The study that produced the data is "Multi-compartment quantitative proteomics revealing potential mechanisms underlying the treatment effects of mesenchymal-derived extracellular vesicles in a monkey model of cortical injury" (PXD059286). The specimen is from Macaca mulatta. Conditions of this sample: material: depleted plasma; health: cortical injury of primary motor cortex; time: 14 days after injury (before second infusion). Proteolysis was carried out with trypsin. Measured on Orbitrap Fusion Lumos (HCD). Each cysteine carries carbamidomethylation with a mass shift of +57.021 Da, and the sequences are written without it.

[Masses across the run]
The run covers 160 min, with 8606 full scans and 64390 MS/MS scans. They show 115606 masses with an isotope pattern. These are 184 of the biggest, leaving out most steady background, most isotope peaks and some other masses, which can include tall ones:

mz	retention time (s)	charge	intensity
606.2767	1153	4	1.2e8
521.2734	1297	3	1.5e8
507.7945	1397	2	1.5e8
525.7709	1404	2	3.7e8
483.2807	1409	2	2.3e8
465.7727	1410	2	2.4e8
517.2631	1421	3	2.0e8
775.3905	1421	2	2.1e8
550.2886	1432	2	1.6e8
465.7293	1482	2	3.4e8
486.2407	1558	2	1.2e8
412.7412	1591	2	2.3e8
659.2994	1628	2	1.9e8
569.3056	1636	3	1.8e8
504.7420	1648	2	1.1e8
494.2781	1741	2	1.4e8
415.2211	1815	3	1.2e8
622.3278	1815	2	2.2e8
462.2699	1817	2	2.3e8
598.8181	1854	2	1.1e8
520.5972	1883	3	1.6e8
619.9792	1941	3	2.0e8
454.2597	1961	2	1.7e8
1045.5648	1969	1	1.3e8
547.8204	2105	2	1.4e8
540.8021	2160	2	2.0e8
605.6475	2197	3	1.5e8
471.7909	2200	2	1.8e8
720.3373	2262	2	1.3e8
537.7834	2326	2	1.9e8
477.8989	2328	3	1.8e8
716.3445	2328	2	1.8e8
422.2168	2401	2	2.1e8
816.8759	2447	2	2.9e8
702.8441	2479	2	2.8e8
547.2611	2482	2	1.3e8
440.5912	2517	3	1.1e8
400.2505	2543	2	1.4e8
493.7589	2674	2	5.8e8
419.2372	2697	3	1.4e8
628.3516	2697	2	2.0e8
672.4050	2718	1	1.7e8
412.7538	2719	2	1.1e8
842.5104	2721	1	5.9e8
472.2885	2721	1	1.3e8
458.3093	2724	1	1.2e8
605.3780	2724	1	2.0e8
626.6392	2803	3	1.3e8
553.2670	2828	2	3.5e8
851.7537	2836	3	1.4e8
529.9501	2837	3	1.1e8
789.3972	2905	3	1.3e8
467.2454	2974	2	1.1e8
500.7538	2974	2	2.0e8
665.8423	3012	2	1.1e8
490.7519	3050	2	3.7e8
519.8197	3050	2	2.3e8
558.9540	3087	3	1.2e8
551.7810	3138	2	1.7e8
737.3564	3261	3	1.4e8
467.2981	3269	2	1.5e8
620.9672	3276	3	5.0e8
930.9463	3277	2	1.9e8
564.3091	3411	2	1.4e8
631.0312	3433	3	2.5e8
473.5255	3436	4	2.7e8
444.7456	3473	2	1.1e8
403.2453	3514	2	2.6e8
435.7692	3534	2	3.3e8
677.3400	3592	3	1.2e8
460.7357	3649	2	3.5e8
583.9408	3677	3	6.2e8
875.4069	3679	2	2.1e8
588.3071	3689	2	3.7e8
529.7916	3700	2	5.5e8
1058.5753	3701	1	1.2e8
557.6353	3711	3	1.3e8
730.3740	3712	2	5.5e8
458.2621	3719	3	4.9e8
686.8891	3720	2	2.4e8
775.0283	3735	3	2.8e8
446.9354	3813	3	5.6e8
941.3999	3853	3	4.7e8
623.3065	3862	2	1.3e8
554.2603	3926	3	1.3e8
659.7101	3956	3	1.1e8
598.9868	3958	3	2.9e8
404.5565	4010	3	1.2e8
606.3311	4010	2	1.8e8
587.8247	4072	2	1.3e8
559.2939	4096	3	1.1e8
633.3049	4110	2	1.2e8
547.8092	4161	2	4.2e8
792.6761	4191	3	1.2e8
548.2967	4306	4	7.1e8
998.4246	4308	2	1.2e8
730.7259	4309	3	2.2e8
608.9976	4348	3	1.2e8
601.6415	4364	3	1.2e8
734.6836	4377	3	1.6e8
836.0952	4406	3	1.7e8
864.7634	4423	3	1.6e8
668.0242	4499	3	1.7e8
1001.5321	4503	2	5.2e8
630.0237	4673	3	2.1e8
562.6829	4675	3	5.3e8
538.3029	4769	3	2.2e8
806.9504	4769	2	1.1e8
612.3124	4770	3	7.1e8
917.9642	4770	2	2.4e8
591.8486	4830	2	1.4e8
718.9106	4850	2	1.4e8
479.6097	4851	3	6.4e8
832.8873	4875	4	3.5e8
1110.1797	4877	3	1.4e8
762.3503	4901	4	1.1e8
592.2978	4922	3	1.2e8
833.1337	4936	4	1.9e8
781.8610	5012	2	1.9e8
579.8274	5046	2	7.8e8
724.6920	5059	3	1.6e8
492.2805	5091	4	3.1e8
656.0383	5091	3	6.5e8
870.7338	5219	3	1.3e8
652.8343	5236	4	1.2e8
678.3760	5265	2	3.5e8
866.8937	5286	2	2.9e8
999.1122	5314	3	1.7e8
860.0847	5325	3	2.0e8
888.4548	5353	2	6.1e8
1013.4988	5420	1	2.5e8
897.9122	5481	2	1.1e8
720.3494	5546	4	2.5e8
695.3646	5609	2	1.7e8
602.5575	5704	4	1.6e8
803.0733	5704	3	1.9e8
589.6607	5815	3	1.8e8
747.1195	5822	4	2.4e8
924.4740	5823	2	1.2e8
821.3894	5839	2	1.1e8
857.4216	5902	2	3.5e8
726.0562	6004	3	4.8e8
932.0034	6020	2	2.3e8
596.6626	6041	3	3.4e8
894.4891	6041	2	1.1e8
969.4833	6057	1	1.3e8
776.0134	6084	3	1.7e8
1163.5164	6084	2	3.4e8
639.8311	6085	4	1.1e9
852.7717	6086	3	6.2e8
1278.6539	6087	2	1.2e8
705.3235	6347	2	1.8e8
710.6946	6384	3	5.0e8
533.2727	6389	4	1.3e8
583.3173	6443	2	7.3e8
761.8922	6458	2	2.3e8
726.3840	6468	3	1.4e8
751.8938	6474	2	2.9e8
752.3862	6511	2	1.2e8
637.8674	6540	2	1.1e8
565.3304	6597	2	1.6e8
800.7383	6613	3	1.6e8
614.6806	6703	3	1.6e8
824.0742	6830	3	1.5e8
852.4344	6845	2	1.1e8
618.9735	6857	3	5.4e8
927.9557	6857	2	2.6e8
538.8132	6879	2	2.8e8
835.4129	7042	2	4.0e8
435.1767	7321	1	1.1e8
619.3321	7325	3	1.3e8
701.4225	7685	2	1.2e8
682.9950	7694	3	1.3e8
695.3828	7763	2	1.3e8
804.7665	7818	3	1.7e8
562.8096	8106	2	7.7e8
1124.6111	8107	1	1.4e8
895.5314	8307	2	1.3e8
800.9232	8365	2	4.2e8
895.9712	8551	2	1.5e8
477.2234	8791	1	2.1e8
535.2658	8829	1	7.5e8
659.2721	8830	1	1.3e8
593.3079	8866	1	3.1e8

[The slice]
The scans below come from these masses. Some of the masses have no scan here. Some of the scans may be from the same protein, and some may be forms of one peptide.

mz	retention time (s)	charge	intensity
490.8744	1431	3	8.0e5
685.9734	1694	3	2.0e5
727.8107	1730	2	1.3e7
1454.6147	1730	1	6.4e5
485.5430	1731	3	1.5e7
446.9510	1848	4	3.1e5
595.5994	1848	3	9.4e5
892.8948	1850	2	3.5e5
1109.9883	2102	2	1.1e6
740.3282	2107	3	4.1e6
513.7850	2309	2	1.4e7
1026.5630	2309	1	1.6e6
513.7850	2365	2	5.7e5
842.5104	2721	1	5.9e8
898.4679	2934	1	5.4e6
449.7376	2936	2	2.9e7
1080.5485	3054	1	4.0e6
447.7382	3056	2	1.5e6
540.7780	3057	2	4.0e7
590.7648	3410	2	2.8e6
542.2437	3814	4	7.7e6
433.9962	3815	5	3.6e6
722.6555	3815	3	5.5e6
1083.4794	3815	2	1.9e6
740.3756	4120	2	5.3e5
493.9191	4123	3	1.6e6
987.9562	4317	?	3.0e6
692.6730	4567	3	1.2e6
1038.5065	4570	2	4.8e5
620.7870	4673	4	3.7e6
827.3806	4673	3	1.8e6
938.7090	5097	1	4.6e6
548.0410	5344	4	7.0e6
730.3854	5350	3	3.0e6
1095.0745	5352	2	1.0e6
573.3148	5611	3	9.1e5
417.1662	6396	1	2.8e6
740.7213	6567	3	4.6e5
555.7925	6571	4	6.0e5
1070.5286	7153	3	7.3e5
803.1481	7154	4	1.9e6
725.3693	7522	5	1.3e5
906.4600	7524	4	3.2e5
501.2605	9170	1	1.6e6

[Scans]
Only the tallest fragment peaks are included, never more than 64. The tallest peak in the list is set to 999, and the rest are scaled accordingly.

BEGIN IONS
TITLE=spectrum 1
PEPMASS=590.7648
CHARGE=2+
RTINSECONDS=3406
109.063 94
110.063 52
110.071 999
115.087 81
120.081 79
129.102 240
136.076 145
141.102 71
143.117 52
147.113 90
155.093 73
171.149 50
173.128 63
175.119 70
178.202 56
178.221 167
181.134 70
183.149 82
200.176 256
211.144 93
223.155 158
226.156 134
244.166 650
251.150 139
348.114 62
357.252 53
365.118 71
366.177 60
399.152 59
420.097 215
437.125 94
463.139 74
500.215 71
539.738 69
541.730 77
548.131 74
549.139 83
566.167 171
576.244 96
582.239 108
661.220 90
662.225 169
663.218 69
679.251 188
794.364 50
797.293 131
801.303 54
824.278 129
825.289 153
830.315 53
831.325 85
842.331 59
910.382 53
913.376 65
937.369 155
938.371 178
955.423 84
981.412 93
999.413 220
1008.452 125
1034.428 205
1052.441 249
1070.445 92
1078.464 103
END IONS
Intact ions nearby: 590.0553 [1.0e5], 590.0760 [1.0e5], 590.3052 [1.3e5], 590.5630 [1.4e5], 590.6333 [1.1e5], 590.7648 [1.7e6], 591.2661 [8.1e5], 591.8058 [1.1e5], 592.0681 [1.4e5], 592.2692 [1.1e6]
Fragment annotation: 147.113 -> y1; 244.166 -> y2; 357.252 -> y3; 251.150 -> b2; 366.177 -> b3; 548.131 -> b4; 661.220 -> b5; 824.278 -> b6; 937.369 -> b7; 129.102 -> y1-18; 226.156 -> y2-18; 223.155 -> a2; 110.071 -> imm H; 136.076 -> imm Y; 938.371 -> b7 isotope
Possible sequences: {"HIDELYLPK and an iron(III) ion in place of three protons (+52.911 Da), position not fixed by the fragments": 0.90}
Source protein: Serpin family A member 3 (SERPINA3, F6SL92)

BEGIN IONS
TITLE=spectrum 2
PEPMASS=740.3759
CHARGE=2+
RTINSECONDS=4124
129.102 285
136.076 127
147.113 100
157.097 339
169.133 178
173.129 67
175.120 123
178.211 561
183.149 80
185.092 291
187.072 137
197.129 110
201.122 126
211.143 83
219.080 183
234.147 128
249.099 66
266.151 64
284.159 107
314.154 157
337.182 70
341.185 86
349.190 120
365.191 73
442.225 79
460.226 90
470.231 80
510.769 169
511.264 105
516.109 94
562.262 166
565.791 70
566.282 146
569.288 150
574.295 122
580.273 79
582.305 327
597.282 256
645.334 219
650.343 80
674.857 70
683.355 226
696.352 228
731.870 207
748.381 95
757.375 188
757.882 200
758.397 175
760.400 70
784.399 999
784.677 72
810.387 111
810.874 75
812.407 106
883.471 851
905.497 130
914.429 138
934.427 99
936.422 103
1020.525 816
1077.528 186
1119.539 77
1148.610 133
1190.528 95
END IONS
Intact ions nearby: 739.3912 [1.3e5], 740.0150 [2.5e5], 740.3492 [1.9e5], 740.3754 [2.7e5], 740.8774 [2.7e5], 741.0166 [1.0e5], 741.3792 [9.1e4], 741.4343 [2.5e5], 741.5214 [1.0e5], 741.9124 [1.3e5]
Fragment annotation: 175.120 -> y1; 582.305 -> y4; 683.355 -> y5; 784.399 -> y6; 883.471 -> y7; 1020.525 -> y8; 510.769 -> y8^2+; 674.857 -> y11^2+; 219.080 -> b2; 460.226 -> b4; 597.282 -> b5; 696.352 -> b6; 565.791 -> y9-18^2+; 566.282 -> y9-17^2+; 314.154 -> b3-18; 569.288 -> a5; 731.870 -> parent-17^2+; 173.129 -> internal SL-28; 201.122 -> internal SL; 136.076 -> imm Y
Possible sequences: {"MSLQHVTTPYFR": 0.99}
Source protein: Serpin family A member 3 (SERPINA3, F6SL92)

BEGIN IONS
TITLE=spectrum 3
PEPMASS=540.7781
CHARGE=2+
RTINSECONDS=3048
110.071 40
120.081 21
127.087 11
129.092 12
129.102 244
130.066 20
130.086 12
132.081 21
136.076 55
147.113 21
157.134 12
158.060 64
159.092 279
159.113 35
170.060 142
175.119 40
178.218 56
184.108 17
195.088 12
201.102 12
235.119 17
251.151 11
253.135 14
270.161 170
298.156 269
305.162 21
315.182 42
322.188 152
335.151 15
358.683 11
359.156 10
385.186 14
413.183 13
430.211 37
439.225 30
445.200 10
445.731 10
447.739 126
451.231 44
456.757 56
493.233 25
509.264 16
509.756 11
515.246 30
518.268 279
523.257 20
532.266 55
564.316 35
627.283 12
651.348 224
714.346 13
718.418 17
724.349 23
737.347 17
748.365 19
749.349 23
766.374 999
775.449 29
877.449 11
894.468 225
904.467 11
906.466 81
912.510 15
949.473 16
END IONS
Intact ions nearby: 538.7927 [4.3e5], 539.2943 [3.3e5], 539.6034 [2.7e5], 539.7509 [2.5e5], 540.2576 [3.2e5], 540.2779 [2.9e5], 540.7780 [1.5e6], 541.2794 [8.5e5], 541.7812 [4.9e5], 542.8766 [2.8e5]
Fragment annotation: 175.119 -> y1; 322.188 -> y2; 451.231 -> y3; 564.316 -> y4; 651.348 -> y5; 766.374 -> y6; 894.468 -> y7; 447.739 -> y7^2+; 315.182 -> b2; 430.211 -> b3; 305.162 -> y2-17; 748.365 -> y6-18; 749.349 -> y6-17; 877.449 -> y7-17; 439.225 -> y7-17^2+; 298.156 -> b2-17; 413.183 -> b3-17; 532.266 -> parent-17^2+; 120.081 -> imm F; 159.092 -> imm W
Possible sequences: {"WKDSLEFR": 0.99}
Source protein: Serpin family A member 3 (SERPINA3, F6SL92)

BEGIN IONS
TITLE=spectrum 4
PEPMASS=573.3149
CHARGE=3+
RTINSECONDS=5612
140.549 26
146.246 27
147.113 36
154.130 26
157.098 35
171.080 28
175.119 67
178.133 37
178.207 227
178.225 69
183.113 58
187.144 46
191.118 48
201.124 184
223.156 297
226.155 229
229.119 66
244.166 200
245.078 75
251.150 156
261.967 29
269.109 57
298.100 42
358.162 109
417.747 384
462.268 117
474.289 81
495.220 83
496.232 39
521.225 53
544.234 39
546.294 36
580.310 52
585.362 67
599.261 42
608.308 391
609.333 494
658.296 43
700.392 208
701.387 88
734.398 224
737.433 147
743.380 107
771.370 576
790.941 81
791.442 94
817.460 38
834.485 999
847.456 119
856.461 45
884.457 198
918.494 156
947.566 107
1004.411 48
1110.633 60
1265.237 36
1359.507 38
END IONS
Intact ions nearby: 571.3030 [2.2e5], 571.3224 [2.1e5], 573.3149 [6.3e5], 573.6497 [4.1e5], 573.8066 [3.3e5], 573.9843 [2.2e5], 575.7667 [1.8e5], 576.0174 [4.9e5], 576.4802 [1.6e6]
Fragment annotation: 175.119 -> y1; 462.268 -> y4; 609.333 -> y5; 737.433 -> y6; 834.485 -> y7; 417.747 -> y7^2+; 947.566 -> y8; 474.289 -> y8^2+; 1110.633 -> y9; 734.398 -> y12^2+; 790.941 -> y13^2+; 251.150 -> b2; 495.220 -> b4; 608.308 -> b5; 771.370 -> b6; 884.457 -> b7; 817.460 -> y7-17; 546.294 -> b9-18^2+; 223.156 -> a2; 580.310 -> a5; 856.461 -> a7; 183.113 -> internal SL-18; 201.124 -> internal SL; 226.155 -> internal PK; 229.119 -> internal ID; 245.078 -> internal DE; 358.162 -> internal IDE; 521.225 -> internal DELY; 791.442 -> y13^2+ isotope
Possible sequences: {"HIDELYLPKFSLSR": 0.99}
Source protein: Serpin family A member 3 (SERPINA3, F6SL92)

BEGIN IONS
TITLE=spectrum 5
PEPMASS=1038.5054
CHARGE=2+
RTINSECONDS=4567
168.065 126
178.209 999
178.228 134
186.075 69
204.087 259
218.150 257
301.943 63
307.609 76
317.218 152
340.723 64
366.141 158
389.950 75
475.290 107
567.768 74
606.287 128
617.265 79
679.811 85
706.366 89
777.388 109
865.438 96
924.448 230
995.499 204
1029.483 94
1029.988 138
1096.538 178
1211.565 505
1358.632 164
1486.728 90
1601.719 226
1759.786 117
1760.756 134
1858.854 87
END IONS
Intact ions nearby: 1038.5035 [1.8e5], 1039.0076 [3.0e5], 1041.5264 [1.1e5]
Fragment annotation: 218.150 -> y2; 317.218 -> y3; 475.290 -> y5; 865.438 -> y8; 777.388 -> b7; 924.448 -> b8; 995.499 -> b9; 1096.538 -> b10; 1211.565 -> b11; 606.287 -> b11^2+; 1358.632 -> b12; 1601.719 -> b14; 1759.786 -> b16; 1858.854 -> b17; 567.768 -> y11-18^2+; 1029.988 -> parent-17^2+
Possible sequences: {"RLYGSEAFATDFQDSAVAK": 0.99}
Source protein: Serpin family A member 3 (SERPINA3, F6SL92)

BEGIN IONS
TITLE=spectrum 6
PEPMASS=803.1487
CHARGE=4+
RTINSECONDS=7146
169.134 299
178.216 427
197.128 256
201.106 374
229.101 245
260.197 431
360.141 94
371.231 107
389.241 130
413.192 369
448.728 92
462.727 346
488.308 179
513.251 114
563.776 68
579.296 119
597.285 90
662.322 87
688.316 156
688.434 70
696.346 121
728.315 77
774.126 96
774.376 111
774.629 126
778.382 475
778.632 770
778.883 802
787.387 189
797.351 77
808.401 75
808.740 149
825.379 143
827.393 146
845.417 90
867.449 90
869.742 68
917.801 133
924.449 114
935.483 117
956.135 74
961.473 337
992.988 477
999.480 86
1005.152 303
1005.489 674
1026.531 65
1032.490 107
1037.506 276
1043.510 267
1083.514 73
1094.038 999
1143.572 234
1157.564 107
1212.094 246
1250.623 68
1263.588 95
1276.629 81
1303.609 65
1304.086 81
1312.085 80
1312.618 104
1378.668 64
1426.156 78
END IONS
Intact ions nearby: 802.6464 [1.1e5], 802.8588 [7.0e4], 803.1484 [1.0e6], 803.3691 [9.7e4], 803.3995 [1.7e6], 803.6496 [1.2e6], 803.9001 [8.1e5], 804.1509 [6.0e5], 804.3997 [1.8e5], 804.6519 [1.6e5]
Fragment annotation: 260.197 -> y2; 389.241 -> y3; 488.308 -> y4; 688.434 -> y6; 935.483 -> y8; 992.988 -> y16^2+; 662.322 -> y16^3+; 1043.510 -> y17^2+; 1094.038 -> y18^2+; 1143.572 -> y19^2+; 1212.094 -> y20^2+; 808.401 -> y20^3+; 917.801 -> y23^3+; 961.473 -> y24^3+; 1005.152 -> y25^3+; 1037.506 -> y26^3+; 778.382 -> y26^4+; 197.128 -> b2; 787.387 -> b7; 924.449 -> b8; 462.727 -> b8^2+; 1312.085 -> b22^2+; 371.231 -> y3-18; 1005.489 -> b9-18; 1303.609 -> b22-17^2+; 169.134 -> a2; 201.106 -> internal PM-28; 229.101 -> internal PM; 360.141 -> internal PMM; 688.316 -> internal PMMSLQ; 778.632 -> y26^4+ isotope; 778.883 -> y26^4+ 2nd isotope; 808.740 -> y20^3+ isotope
Possible sequences: {"VPMMSLQHVTTPYFRDEELSCTVVELK": 0.99}
Source protein: Serpin family A member 3 (SERPINA3, F6SL92)

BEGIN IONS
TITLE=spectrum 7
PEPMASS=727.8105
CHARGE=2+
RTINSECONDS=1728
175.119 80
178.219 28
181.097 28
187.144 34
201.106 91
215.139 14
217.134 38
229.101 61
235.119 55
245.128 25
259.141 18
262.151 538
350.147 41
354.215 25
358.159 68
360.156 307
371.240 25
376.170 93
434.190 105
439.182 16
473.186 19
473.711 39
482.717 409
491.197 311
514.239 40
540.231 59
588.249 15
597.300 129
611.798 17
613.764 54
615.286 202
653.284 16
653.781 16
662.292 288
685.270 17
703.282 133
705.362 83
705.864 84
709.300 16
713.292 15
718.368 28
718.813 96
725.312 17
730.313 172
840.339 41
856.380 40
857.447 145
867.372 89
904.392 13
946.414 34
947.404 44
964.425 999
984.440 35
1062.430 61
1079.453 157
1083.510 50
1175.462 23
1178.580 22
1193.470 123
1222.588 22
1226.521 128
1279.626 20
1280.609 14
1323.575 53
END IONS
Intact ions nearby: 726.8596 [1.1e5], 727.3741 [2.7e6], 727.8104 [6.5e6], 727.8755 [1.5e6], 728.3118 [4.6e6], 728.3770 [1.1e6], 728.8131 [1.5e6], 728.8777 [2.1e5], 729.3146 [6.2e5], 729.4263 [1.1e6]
Fragment annotation: 175.119 -> y1; 262.151 -> y2; 514.239 -> y4; 615.286 -> y5; 730.313 -> y6; 867.372 -> y7; 434.190 -> y7^2+; 964.425 -> y8; 482.717 -> y8^2+; 1079.453 -> y9; 540.231 -> y9^2+; 1226.521 -> y10; 613.764 -> y10^2+; 1323.575 -> y11; 662.292 -> y11^2+; 229.101 -> b2; 376.170 -> b3; 491.197 -> b4; 588.249 -> b5; 725.312 -> b6; 840.339 -> b7; 1193.470 -> b10; 245.128 -> y2-17; 360.156 -> y3-17; 713.292 -> y6-17; 946.414 -> y8-18; 947.404 -> y8-17; 473.711 -> y8-18^2+; 1062.430 -> y9-17; 653.284 -> y11-18^2+; 653.781 -> y11-17^2+; 358.159 -> b3-18; 473.186 -> b4-18; 1175.462 -> b10-18; 201.106 -> a2; 235.119 -> internal PH; 350.147 -> internal DPH; 703.282 -> internal PHDTHD; 709.300 -> internal PFDPHD
Possible sequences: {"MPFDPHDTHDSR": 0.99}
Source protein: Serpin family A member 3 (SERPINA3, F6SL92)
Probably mixed in: TLRVQGSDYSATR [z=2] - 215.139 -> b2; 371.240 -> b3; 597.300 -> y5; 856.380 -> y8; 857.447 -> b8; 984.440 -> y9; 1083.510 -> y10; 1178.580 -> b11; 1279.626 -> b12

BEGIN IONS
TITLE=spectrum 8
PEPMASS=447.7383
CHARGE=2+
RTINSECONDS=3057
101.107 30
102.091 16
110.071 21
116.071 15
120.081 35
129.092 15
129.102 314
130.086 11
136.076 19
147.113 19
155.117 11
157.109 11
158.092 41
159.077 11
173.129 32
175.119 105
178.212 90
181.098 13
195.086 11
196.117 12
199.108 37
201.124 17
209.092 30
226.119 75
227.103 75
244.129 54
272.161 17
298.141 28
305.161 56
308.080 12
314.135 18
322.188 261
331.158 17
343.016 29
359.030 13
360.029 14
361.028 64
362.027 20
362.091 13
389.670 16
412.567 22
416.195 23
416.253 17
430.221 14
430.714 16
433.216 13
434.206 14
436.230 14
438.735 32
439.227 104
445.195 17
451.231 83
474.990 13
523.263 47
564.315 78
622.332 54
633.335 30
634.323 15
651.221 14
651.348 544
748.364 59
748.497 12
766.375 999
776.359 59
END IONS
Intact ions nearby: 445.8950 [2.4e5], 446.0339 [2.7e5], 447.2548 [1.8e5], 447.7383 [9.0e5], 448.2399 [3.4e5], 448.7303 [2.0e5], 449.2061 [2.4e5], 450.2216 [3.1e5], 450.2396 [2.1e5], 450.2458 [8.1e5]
Compared with scan 3, this peptide measures about 186.08 Da lighter. The two peak together, so the shorter may have broken off the longer in the ion source. Shared peaks include scan 3's y1, y2, y3, y4, y5 and y6. Moved by the same mass: scan 3's b3 to 244.129 (b2 here).
Fragment annotation: 175.119 -> y1; 322.188 -> y2; 451.231 -> y3; 564.315 -> y4; 651.348 -> y5; 766.375 -> y6; 244.129 -> b2; 331.158 -> b3; 157.109 -> y1-18; 158.092 -> y1-17; 305.161 -> y2-17; 433.216 -> y3-18; 434.206 -> y3-17; 633.335 -> y5-18; 634.323 -> y5-17; 748.364 -> y6-18; 226.119 -> b2-18; 227.103 -> b2-17; 314.135 -> b3-17; 101.107 -> a1; 438.735 -> parent-18^2+; 439.227 -> parent-17^2+; 173.129 -> internal SL-28; 201.124 -> internal SL; 445.195 -> internal DSLE; 120.081 -> imm F
Possible sequences: {"KDSLEFR": 0.99}
Source protein: Serpin family A member 3 (SERPINA3, F6SL92)

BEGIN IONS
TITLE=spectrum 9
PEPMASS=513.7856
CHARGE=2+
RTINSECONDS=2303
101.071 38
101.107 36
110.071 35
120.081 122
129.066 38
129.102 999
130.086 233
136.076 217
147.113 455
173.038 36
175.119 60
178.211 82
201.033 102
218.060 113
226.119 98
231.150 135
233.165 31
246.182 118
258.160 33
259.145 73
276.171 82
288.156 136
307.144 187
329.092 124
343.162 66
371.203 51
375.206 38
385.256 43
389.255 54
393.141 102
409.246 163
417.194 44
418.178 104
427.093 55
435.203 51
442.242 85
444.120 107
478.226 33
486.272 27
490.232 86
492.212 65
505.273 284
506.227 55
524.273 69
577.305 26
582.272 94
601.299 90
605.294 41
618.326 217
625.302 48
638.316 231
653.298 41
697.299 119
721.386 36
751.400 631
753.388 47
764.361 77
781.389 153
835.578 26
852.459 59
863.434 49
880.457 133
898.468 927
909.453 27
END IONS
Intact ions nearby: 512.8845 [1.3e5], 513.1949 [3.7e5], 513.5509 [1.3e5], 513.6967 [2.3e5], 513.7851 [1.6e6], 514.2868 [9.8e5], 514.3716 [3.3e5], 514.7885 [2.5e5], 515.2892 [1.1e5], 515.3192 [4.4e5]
Fragment annotation: 147.113 -> y1; 246.182 -> y2; 409.246 -> y3; 524.273 -> y4; 638.316 -> y5; 751.400 -> y6; 898.468 -> y7; 276.171 -> b2; 389.255 -> b3; 618.326 -> b5; 781.389 -> b6; 880.457 -> b7; 129.102 -> y1-18; 130.086 -> y1-17; 258.160 -> b2-18; 259.145 -> b2-17; 486.272 -> b4-17; 601.299 -> b5-17; 764.361 -> b6-17; 863.434 -> b7-17; 101.107 -> a1; 852.459 -> a7; 505.273 -> parent-17^2+; 343.162 -> internal IND; 375.206 -> internal FIN; 393.141 -> internal NDY; 490.232 -> internal FIND; 492.212 -> internal NDYV; 506.227 -> internal INDY; 120.081 -> imm F; 136.076 -> imm Y
Possible sequences: {"KFINDYVK": 0.99}
Source protein: Serpin family A member 3 (SERPINA3, F6SL92)

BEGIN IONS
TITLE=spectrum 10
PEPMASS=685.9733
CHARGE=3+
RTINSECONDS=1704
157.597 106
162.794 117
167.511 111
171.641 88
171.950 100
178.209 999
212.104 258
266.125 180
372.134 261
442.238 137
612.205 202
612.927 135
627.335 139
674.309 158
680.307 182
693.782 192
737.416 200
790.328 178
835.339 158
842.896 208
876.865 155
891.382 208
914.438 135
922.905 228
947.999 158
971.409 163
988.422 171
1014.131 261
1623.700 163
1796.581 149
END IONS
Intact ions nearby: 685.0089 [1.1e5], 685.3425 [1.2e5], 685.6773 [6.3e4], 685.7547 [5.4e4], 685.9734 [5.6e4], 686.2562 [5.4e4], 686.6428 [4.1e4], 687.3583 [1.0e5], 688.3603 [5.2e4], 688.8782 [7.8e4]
Fragment annotation: 790.328 -> y6; 891.382 -> y7; 988.422 -> y8; 680.307 -> y11^2+; 842.896 -> y14^2+; 922.905 -> y15^2+; 212.104 -> b2; 372.134 -> b3; 971.409 -> y8-17
Possible sequences: {"PNCPLDKENPTQEDQDR": 0.90}
Source protein: Serpin family A member 3 (SERPINA3, F6SL92)

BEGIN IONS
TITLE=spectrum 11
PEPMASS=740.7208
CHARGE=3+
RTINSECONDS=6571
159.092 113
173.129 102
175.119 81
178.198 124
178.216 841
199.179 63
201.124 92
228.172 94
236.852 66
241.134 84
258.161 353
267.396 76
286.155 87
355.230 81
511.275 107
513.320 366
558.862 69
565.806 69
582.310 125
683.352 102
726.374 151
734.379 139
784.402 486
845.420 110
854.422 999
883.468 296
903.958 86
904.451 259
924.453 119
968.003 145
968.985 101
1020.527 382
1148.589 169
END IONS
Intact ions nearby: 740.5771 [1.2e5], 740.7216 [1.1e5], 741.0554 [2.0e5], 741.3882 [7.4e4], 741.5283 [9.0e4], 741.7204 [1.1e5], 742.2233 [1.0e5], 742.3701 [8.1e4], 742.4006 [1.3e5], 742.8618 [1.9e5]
Compared with scan 2, this peptide measures about 740.40 Da heavier. The peaks in common include that scan's y1, y4, y5, y6, y7 and y8.
Fragment annotation: 175.119 -> y1; 582.310 -> y4; 683.352 -> y5; 784.402 -> y6; 883.468 -> y7; 1020.527 -> y8; 1148.589 -> y9; 854.422 -> y14^2+; 903.958 -> y15^2+; 968.003 -> y16^2+; 286.155 -> b2; 513.320 -> b4; 845.420 -> y14-18^2+; 258.161 -> a2; 173.129 -> internal SL-28; 201.124 -> internal SL; 228.172 -> internal VK; 159.092 -> imm W
Possible sequences: {"WVKVPMMSLQHVTTPYFR": 0.99}
Source protein: Serpin family A member 3 (SERPINA3, F6SL92)

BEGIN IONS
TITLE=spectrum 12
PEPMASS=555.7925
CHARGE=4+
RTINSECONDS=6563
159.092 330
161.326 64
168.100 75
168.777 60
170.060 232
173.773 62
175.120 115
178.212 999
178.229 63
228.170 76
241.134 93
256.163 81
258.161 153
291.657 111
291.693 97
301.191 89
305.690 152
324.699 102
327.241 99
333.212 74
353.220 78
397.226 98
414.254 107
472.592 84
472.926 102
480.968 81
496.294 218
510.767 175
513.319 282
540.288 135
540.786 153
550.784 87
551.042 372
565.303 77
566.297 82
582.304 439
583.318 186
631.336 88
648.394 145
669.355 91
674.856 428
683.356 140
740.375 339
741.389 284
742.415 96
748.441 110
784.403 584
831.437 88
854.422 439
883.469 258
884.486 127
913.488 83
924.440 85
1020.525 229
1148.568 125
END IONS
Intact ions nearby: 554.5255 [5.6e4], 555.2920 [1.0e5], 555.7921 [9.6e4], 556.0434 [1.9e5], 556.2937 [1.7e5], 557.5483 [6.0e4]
Same neutral mass as scan 11, in a different charge state and at about the same time. Shared peaks include that scan's b4, y1, y4, y5, y6, y7, y8 and y14^2+.
Fragment annotation: 175.120 -> y1; 582.304 -> y4; 291.657 -> y4^2+; 683.356 -> y5; 784.403 -> y6; 883.469 -> y7; 1020.525 -> y8; 510.767 -> y8^2+; 631.336 -> y10^2+; 674.856 -> y11^2+; 740.375 -> y12^2+; 854.422 -> y14^2+; 414.254 -> b3; 513.319 -> b4; 305.690 -> b5^2+; 397.226 -> b3-17; 496.294 -> b4-17; 258.161 -> a2; 228.170 -> internal VK; 327.241 -> internal VKV; 159.092 -> imm W
Possible sequences: {"WVKVPMMSLQHVTTPYFR": 0.99}
Source protein: Serpin family A member 3 (SERPINA3, F6SL92)

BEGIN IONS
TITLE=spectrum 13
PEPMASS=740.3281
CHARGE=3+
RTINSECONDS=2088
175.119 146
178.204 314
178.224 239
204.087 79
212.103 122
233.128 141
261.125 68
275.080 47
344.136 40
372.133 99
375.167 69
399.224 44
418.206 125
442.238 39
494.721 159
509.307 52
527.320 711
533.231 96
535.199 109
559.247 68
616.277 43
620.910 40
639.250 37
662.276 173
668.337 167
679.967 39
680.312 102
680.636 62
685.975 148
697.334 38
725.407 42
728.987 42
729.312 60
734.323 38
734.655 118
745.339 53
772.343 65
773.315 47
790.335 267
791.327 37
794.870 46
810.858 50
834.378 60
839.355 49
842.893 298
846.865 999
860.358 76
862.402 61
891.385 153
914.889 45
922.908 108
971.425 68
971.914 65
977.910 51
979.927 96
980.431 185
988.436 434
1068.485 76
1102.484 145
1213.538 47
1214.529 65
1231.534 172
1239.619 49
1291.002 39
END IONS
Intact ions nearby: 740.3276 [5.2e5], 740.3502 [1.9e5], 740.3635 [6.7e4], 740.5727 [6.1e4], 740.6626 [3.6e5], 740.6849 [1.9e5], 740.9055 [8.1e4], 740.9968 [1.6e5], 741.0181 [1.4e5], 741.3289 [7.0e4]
Against scan 10, this peptide measures about 163.06 Da heavier. Shared peaks include that scan's y6, y7, y11^2+, y14^2+ and y15^2+. Shifted by that mass: scan 10's b2 to 375.167 (b3 here), b3 to 535.199 (b4 here).
Fragment annotation: 175.119 -> y1; 418.206 -> y3; 533.231 -> y4; 662.276 -> y5; 790.335 -> y6; 891.385 -> y7; 494.721 -> y8^2+; 1102.484 -> y9; 680.312 -> y11^2+; 842.893 -> y14^2+; 922.908 -> y15^2+; 979.927 -> y16^2+; 685.975 -> y17^3+; 261.125 -> b2; 375.167 -> b3; 535.199 -> b4; 745.339 -> b6; 860.358 -> b7; 559.247 -> b9^2+; 1231.534 -> b10; 616.277 -> b10^2+; 773.315 -> y6-17; 729.312 -> y12-17^2+; 834.378 -> y14-17^2+; 971.425 -> b8-17; 1213.538 -> b10-18; 1214.529 -> b10-17; 233.128 -> a2; 734.323 -> parent-18^3+; 734.655 -> parent-17^3+; 212.103 -> internal PN; 275.080 -> internal NC; 372.133 -> internal PNC; 980.431 -> y16^2+ isotope
Possible sequences: {"YPNCPLDKENPTQEDQDR": 0.99}
Source protein: Serpin family A member 3 (SERPINA3, F6SL92)

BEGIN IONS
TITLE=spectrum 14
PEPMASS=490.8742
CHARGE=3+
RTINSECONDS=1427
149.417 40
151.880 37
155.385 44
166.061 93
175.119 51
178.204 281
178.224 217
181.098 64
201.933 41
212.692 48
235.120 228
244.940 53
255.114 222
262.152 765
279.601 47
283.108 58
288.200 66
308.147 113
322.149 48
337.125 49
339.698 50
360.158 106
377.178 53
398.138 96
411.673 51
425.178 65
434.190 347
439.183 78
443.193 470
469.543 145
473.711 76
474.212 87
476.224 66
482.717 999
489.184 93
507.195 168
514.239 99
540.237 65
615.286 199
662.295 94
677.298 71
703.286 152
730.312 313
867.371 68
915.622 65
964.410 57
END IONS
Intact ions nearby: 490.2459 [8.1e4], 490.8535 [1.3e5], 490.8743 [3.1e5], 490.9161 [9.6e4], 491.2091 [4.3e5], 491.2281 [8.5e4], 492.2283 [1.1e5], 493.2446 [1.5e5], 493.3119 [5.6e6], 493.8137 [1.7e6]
Against scan 7, this peptide measures about 15.99 Da heavier. Recurring here: scan 7's y4, y5, y6, y7, y7^2+, y8^2+, y9^2+ and y11^2+. Shifted by that mass: that scan's b4 to 507.195.
Fragment annotation: 175.119 -> y1; 262.152 -> y2; 377.178 -> y3; 514.239 -> y4; 615.286 -> y5; 308.147 -> y5^2+; 730.312 -> y6; 867.371 -> y7; 434.190 -> y7^2+; 482.717 -> y8^2+; 540.237 -> y9^2+; 662.295 -> y11^2+; 507.195 -> b4; 473.711 -> y8-18^2+; 181.098 -> b2-64; 443.193 -> b4-64; 489.184 -> b4-18; 469.543 -> parent-64^3+; 235.120 -> internal PH; 360.158 -> internal PFD; 703.286 -> internal PHDTHD; 474.212 -> y8-18^2+ isotope
Possible sequences: {"M[Oxidation]PFDPHDTHDSR": 0.99}
Source protein: Serpin family A member 3 (SERPINA3, F6SL92)

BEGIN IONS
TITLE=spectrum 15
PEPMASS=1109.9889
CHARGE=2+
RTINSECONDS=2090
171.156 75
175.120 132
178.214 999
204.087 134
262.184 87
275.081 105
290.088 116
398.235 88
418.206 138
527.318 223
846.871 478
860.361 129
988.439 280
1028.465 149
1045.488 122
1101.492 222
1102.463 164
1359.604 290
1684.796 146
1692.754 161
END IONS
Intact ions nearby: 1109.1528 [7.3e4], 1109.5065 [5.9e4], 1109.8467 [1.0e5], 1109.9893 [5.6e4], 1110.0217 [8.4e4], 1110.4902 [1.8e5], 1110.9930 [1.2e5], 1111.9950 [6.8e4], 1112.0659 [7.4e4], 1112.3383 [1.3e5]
Same neutral mass as scan 13, in a different charge state and at about the same time. Recurring here: scan 13's b7, y1, y3 and y9.
Fragment annotation: 175.120 -> y1; 418.206 -> y3; 1102.463 -> y9; 1359.604 -> y11; 1684.796 -> y14; 1028.465 -> y17^2+; 860.361 -> b7; 988.439 -> b8; 1101.492 -> parent-17^2+
Possible sequences: {"YPNCPLDKENPTQEDQDR": 0.90}
Source protein: Serpin family A member 3 (SERPINA3, F6SL92)

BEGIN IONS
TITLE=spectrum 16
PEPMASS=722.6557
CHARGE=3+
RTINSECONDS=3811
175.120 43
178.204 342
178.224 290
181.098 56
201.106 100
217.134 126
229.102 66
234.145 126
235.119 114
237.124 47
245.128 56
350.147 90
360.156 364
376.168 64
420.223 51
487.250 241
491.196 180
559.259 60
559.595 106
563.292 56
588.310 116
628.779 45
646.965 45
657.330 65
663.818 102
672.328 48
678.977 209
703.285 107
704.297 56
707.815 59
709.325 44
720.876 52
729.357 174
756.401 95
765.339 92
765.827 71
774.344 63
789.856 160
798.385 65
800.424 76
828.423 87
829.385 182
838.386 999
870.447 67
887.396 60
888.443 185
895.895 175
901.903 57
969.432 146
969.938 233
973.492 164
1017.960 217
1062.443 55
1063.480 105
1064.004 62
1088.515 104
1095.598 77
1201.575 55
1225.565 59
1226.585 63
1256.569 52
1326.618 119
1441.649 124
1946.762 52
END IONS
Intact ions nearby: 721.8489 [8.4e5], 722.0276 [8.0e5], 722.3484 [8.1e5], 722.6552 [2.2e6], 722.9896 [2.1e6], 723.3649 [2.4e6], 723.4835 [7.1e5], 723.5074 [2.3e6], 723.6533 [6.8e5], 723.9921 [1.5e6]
Against scan 7, this peptide measures about 711.34 Da heavier. Shared peaks include scan 7's b2, b3 and b4. Shifted by that mass, divided by the ion's charge: scan 7's y2 to 973.492 (y7 here), y4 to 1225.565 (y9 here), y5 to 1326.618 (y10 here), y6 to 1441.649 (y11 here), y7^2+ to 789.856 (y12^2+ here).
Fragment annotation: 234.145 -> y2; 420.223 -> y3; 973.492 -> y7; 487.250 -> y7^2+; 1088.515 -> y8; 1225.565 -> y9; 1326.618 -> y10; 663.818 -> y10^2+; 1441.649 -> y11; 789.856 -> y12^2+; 838.386 -> y13^2+; 895.895 -> y14^2+; 969.432 -> y15^2+; 1017.960 -> y16^2+; 678.977 -> y16^3+; 229.102 -> b2; 376.168 -> b3; 491.196 -> b4; 829.385 -> y13-18^2+; 887.396 -> y14-17^2+; 201.106 -> a2; 217.134 -> internal PF-28; 235.119 -> internal PH; 245.128 -> internal PF; 350.147 -> internal YW; 360.156 -> internal PFD; 969.938 -> y15^2+ isotope
Possible sequences: {"MPFDPHDTHDSRFYWSK": 0.99}
Source protein: Serpin family A member 3 (SERPINA3, F6SL92)

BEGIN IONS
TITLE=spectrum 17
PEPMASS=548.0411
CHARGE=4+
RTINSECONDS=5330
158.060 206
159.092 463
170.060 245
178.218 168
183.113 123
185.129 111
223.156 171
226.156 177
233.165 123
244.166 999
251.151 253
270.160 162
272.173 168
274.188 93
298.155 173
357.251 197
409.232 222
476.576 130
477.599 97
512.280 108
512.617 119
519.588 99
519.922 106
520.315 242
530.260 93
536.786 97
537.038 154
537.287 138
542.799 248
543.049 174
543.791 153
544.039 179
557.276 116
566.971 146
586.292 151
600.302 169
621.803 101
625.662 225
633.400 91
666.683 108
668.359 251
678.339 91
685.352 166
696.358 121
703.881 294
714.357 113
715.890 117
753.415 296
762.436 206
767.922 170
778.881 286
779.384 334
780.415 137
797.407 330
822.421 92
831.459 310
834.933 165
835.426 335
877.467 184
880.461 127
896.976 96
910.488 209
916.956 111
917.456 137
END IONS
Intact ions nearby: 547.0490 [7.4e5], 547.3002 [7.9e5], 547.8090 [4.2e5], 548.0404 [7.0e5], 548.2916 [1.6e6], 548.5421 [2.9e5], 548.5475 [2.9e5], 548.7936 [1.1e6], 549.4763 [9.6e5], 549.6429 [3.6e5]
Fragment annotation: 244.166 -> y2; 357.251 -> y3; 520.315 -> y4; 633.400 -> y5; 762.436 -> y6; 877.467 -> y7; 715.890 -> y11^2+; 477.599 -> y11^3+; 780.415 -> y12^2+; 625.662 -> y15^3+; 668.359 -> y16^3+; 600.302 -> b9^2+; 714.357 -> b11^2+; 476.576 -> b11^3+; 778.881 -> b12^2+; 519.588 -> b12^3+; 835.426 -> b13^2+; 557.276 -> b13^3+; 916.956 -> b14^2+; 226.156 -> y2-18; 298.155 -> b2-17; 543.791 -> parent-17^4+; 223.156 -> internal HI-28; 251.151 -> internal HI; 159.092 -> imm W; 519.922 -> b12^3+ isotope; 544.039 -> parent-17^4+ isotope; 779.384 -> b12^2+ isotope; 917.456 -> b14^2+ isotope
Possible sequences: {"WKDSLEFRHIDELYLPK": 0.99}
Source protein: Serpin family A member 3 (SERPINA3, F6SL92)

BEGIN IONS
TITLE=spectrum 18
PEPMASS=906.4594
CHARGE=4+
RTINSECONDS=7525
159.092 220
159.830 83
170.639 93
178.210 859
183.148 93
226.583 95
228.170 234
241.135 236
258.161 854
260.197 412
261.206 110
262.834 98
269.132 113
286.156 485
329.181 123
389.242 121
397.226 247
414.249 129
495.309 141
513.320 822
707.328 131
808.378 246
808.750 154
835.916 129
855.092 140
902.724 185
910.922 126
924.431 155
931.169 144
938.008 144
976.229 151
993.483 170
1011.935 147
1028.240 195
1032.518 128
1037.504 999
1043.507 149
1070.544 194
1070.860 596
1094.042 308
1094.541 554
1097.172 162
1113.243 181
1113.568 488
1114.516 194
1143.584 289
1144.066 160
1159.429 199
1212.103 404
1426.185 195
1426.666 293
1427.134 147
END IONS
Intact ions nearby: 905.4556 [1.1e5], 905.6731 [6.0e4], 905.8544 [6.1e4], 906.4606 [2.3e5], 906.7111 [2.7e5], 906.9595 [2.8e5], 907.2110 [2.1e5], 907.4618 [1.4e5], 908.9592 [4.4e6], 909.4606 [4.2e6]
Against scan 6, the neutral mass is about 413.24 Da heavier. Shared peaks include scan 6's y2, y3, y17^2+, y18^2+, y19^2+, y20^2+ and y26^3+.
Fragment annotation: 260.197 -> y2; 389.242 -> y3; 1043.507 -> y17^2+; 1094.042 -> y18^2+; 1143.584 -> y19^2+; 1212.103 -> y20^2+; 1037.504 -> y26^3+; 1070.544 -> y27^3+; 1113.243 -> y28^3+; 286.156 -> b2; 414.249 -> b3; 513.320 -> b4; 397.226 -> b3-17; 495.309 -> b4-18; 258.161 -> a2; 228.170 -> internal VK; 329.181 -> internal SLQ; 159.092 -> imm W; 1094.541 -> y18^2+ isotope; 1113.568 -> y28^3+ isotope
Possible sequences: {"WVKVPMMSLQHVTTPYFRDEELSCTVVELK": 0.90}
Source protein: Serpin family A member 3 (SERPINA3, F6SL92)

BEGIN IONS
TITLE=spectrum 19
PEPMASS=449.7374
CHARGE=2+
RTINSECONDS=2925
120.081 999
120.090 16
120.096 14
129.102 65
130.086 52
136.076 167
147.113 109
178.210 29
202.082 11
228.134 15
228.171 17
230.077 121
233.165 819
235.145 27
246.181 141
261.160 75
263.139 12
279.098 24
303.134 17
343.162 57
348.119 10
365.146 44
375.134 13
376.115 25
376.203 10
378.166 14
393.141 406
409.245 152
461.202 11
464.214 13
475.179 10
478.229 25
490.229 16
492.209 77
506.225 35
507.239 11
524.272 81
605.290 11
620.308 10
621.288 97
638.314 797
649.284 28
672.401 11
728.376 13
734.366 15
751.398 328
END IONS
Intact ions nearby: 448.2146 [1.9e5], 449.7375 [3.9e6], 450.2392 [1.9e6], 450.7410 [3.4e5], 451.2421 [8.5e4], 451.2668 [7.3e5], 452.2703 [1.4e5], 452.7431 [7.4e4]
Compared with scan 9, this peptide measures about 128.10 Da lighter. Shared peaks include that scan's y1, y2, y3, y4, y5 and y6. Moved by the same mass: that scan's b3 to 261.160 (b2 here), b5 to 490.229 (b4 here).
Fragment annotation: 147.113 -> y1; 246.181 -> y2; 409.245 -> y3; 524.272 -> y4; 638.314 -> y5; 751.398 -> y6; 376.203 -> y6^2+; 261.160 -> b2; 490.229 -> b4; 129.102 -> y1-18; 130.086 -> y1-17; 228.171 -> y2-18; 620.308 -> y5-18; 621.288 -> y5-17; 734.366 -> y6-17; 233.165 -> a2; 202.082 -> internal ND-28; 228.134 -> internal IN; 230.077 -> internal ND; 235.145 -> internal YV-28; 263.139 -> internal YV; 279.098 -> internal DY; 343.162 -> internal IND; 378.166 -> internal DYV; 393.141 -> internal NDY; 492.209 -> internal NDYV; 506.225 -> internal INDY; 120.081 -> imm F; 136.076 -> imm Y
Possible sequences: {"FINDYVK": 0.99}
Source protein: Serpin family A member 3 (SERPINA3, F6SL92)

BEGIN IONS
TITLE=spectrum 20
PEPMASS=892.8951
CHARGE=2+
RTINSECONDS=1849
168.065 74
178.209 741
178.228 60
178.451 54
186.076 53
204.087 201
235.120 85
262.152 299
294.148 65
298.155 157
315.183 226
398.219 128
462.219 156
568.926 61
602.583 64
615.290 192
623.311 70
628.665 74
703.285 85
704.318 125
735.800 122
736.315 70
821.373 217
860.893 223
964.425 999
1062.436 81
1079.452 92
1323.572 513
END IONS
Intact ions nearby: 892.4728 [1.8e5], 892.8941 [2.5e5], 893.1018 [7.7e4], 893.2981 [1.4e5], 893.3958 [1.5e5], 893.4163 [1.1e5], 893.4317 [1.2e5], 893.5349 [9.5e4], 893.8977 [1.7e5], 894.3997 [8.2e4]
Relative to scan 14, the neutral mass is about 314.17 Da heavier. Recurring here: that scan's y2 and y5. Moved by the same mass: scan 14's b4 to 821.373 (b6 here).
Fragment annotation: 262.152 -> y2; 615.290 -> y5; 964.425 -> y8; 1079.452 -> y9; 1323.572 -> y11; 315.183 -> b2; 462.219 -> b3; 821.373 -> b6; 1062.436 -> y9-17; 298.155 -> b2-17; 398.219 -> b3-64; 860.893 -> parent-64^2+; 235.120 -> internal PH; 703.285 -> internal PHDTHD
Possible sequences: {"WKM[Oxidation]PFDPHDTHDSR": 0.90}
Source protein: Serpin family A member 3 (SERPINA3, F6SL92)

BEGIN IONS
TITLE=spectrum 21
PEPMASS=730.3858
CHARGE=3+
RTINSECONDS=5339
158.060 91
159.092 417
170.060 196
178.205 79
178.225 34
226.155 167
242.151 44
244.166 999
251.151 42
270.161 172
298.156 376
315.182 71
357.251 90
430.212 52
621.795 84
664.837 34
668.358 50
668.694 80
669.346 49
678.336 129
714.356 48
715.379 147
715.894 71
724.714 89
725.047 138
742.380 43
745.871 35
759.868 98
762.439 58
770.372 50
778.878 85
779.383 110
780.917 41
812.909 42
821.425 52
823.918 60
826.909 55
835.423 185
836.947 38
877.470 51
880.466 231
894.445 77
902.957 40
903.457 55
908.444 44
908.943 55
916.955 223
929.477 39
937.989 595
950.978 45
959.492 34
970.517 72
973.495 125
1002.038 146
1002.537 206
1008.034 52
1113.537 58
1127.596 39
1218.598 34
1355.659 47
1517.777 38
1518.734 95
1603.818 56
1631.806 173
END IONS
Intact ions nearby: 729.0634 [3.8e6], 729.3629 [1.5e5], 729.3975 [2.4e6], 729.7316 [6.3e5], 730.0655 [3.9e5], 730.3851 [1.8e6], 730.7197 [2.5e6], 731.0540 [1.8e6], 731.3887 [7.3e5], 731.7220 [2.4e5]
The same neutral mass as scan 17, in a different charge state and at about the same time. Shared peaks include that scan's b13^2+, b14^2+, y2, y3, y6, y7, y11^2+ and y16^3+.
Fragment annotation: 244.166 -> y2; 357.251 -> y3; 762.439 -> y6; 877.470 -> y7; 715.894 -> y11^2+; 836.947 -> y13^2+; 880.466 -> y14^2+; 937.989 -> y15^2+; 1002.038 -> y16^2+; 668.358 -> y16^3+; 315.182 -> b2; 430.212 -> b3; 714.356 -> b11^2+; 778.878 -> b12^2+; 835.423 -> b13^2+; 916.955 -> b14^2+; 973.495 -> b15^2+; 226.155 -> y2-18; 929.477 -> y15-17^2+; 298.156 -> b2-17; 770.372 -> b12-17^2+; 826.909 -> b13-17^2+; 908.444 -> b14-17^2+; 724.714 -> parent-17^3+; 251.151 -> internal HI; 159.092 -> imm W; 668.694 -> y16^3+ isotope; 725.047 -> parent-17^3+ isotope; 779.383 -> b12^2+ isotope; 908.943 -> b14-17^2+ isotope; 1002.537 -> y16^2+ isotope
Possible sequences: {"WKDSLEFRHIDELYLPK": 0.99}
Source protein: Serpin family A member 3 (SERPINA3, F6SL92)

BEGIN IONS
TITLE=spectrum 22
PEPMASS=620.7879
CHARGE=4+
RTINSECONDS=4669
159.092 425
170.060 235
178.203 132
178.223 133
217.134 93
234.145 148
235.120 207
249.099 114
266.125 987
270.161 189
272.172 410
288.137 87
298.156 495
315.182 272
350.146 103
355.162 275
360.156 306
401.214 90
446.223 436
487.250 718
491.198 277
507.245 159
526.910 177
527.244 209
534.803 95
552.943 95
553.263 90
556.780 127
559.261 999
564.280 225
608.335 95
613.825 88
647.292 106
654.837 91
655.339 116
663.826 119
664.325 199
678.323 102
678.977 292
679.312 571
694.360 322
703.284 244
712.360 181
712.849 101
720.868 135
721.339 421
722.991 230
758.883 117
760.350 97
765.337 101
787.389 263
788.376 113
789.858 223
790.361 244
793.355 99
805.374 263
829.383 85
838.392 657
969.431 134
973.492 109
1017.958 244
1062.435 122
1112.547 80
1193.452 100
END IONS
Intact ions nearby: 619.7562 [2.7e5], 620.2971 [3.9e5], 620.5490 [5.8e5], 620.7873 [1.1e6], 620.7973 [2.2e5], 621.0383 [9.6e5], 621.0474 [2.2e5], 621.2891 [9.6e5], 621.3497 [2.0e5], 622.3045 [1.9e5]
Relative to scan 16, this peptide measures about 314.18 Da heavier. Recurring here: scan 16's y2, y7, y7^2+, y12^2+, y13^2+, y15^2+, y16^2+ and y16^3+. Shifted by that mass: that scan's b4 to 805.374 (b6 here).
Fragment annotation: 234.145 -> y2; 973.492 -> y7; 487.250 -> y7^2+; 721.339 -> y11^2+; 789.858 -> y12^2+; 526.910 -> y12^3+; 838.392 -> y13^2+; 559.261 -> y13^3+; 969.431 -> y15^2+; 1017.958 -> y16^2+; 678.977 -> y16^3+; 315.182 -> b2; 446.223 -> b3; 805.374 -> b6; 829.383 -> y13-18^2+; 298.156 -> b2-17; 235.120 -> internal PH; 350.146 -> internal DPH; 360.156 -> internal PFD; 491.198 -> internal MPFD; 703.284 -> internal PHDTHD; 159.092 -> imm W; 527.244 -> y12^3+ isotope; 679.312 -> y16^3+ isotope; 790.361 -> y12^2+ isotope
Possible sequences: {"WKMPFDPHDTHDSRFYWSK": 0.99}
Source protein: Serpin family A member 3 (SERPINA3, F6SL92)
Probably mixed in: DQTIRFDHVITNMNNNYEPR [z=4] - 272.172 -> y2; 401.214 -> y3; 564.280 -> y4; 678.323 -> y5; 1112.547 -> b9

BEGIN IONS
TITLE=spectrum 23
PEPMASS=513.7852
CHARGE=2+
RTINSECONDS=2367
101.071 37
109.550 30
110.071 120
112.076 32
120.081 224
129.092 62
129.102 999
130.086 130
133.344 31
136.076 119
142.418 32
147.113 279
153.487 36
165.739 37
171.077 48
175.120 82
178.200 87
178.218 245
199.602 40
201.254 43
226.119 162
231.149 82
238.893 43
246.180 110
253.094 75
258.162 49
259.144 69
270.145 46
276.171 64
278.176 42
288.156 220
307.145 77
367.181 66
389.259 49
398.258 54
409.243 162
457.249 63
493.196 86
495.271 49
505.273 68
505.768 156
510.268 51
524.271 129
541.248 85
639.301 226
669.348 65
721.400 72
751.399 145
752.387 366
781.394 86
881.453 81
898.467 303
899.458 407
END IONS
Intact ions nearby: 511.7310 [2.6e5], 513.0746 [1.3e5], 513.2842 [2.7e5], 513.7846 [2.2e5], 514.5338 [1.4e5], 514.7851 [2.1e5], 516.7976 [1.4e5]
Same precursor as scan 9. Recurring here: that scan's b3, b6, y1, y2, y3, y4, y6 and y7.
Fragment annotation: 147.113 -> y1; 246.180 -> y2; 409.243 -> y3; 524.271 -> y4; 751.399 -> y6; 898.467 -> y7; 276.171 -> b2; 389.259 -> b3; 781.394 -> b6; 129.102 -> y1-18; 130.086 -> y1-17; 258.162 -> b2-18; 259.144 -> b2-17; 505.273 -> parent-17^2+; 120.081 -> imm F; 136.076 -> imm Y
Possible sequences: {"KFINDYVK": 0.99}
Source protein: Serpin family A member 3 (SERPINA3, F6SL92)

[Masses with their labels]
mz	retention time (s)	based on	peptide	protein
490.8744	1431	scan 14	M[Oxidation]PFDPHDTHDSR	SERPINA3
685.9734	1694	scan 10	PNCPLDKENPTQEDQDR	SERPINA3
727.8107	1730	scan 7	MPFDPHDTHDSR	SERPINA3
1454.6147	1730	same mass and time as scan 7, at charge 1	MPFDPHDTHDSR	SERPINA3
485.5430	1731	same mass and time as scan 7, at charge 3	MPFDPHDTHDSR	SERPINA3
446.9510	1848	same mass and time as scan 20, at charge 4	WKM[Oxidation]PFDPHDTHDSR	SERPINA3
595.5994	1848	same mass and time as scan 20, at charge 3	WKM[Oxidation]PFDPHDTHDSR	SERPINA3
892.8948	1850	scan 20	WKM[Oxidation]PFDPHDTHDSR	SERPINA3
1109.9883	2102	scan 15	YPNCPLDKENPTQEDQDR	SERPINA3
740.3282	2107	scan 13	YPNCPLDKENPTQEDQDR	SERPINA3
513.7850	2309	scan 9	KFINDYVK	SERPINA3
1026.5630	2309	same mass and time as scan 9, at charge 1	KFINDYVK	SERPINA3
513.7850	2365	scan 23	KFINDYVK	SERPINA3
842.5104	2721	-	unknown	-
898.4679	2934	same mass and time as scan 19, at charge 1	FINDYVK	SERPINA3
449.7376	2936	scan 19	FINDYVK	SERPINA3
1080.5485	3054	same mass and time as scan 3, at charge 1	WKDSLEFR	SERPINA3
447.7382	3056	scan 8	KDSLEFR	SERPINA3
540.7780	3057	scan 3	WKDSLEFR	SERPINA3
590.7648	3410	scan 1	HIDELYLPK with an iron(III) ion in place of three protons (+52.911 Da); the site is not settled	SERPINA3
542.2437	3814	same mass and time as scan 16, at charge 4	MPFDPHDTHDSRFYWSK	SERPINA3
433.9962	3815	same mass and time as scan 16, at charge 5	MPFDPHDTHDSRFYWSK	SERPINA3
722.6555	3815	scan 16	MPFDPHDTHDSRFYWSK	SERPINA3
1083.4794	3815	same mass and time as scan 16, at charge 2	MPFDPHDTHDSRFYWSK	SERPINA3
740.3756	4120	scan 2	MSLQHVTTPYFR	SERPINA3
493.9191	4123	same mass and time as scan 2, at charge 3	MSLQHVTTPYFR	SERPINA3
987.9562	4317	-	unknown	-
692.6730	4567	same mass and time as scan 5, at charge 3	RLYGSEAFATDFQDSAVAK	SERPINA3
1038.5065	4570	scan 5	RLYGSEAFATDFQDSAVAK	SERPINA3
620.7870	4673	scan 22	WKMPFDPHDTHDSRFYWSK	SERPINA3
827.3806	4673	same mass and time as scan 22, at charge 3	WKMPFDPHDTHDSRFYWSK	SERPINA3
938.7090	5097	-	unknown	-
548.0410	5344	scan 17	WKDSLEFRHIDELYLPK	SERPINA3
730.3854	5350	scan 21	WKDSLEFRHIDELYLPK	SERPINA3
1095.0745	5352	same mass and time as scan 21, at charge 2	WKDSLEFRHIDELYLPK	SERPINA3
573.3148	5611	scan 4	HIDELYLPKFSLSR	SERPINA3
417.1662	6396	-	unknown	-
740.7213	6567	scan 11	WVKVPMMSLQHVTTPYFR	SERPINA3
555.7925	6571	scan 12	WVKVPMMSLQHVTTPYFR	SERPINA3
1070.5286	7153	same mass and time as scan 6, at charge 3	VPMMSLQHVTTPYFRDEELSCTVVELK	SERPINA3
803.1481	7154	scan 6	VPMMSLQHVTTPYFRDEELSCTVVELK	SERPINA3
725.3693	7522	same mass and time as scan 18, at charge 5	WVKVPMMSLQHVTTPYFRDEELSCTVVELK	SERPINA3
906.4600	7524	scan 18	WVKVPMMSLQHVTTPYFRDEELSCTVVELK	SERPINA3
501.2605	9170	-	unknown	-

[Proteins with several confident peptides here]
- Scans 1, 2, 3, 4, 5, 6, 7, 8, 9, 10, 11, 12, 13, 14, 15, 16, 17, 18, 19, 20, 21, 22 and 23: 18 peptides of Serpin family A member 3 (SERPINA3, F6SL92). These scans cover residues 24-41, 159-185, 217-235, 238-267 and 299-320 of its 423 residues.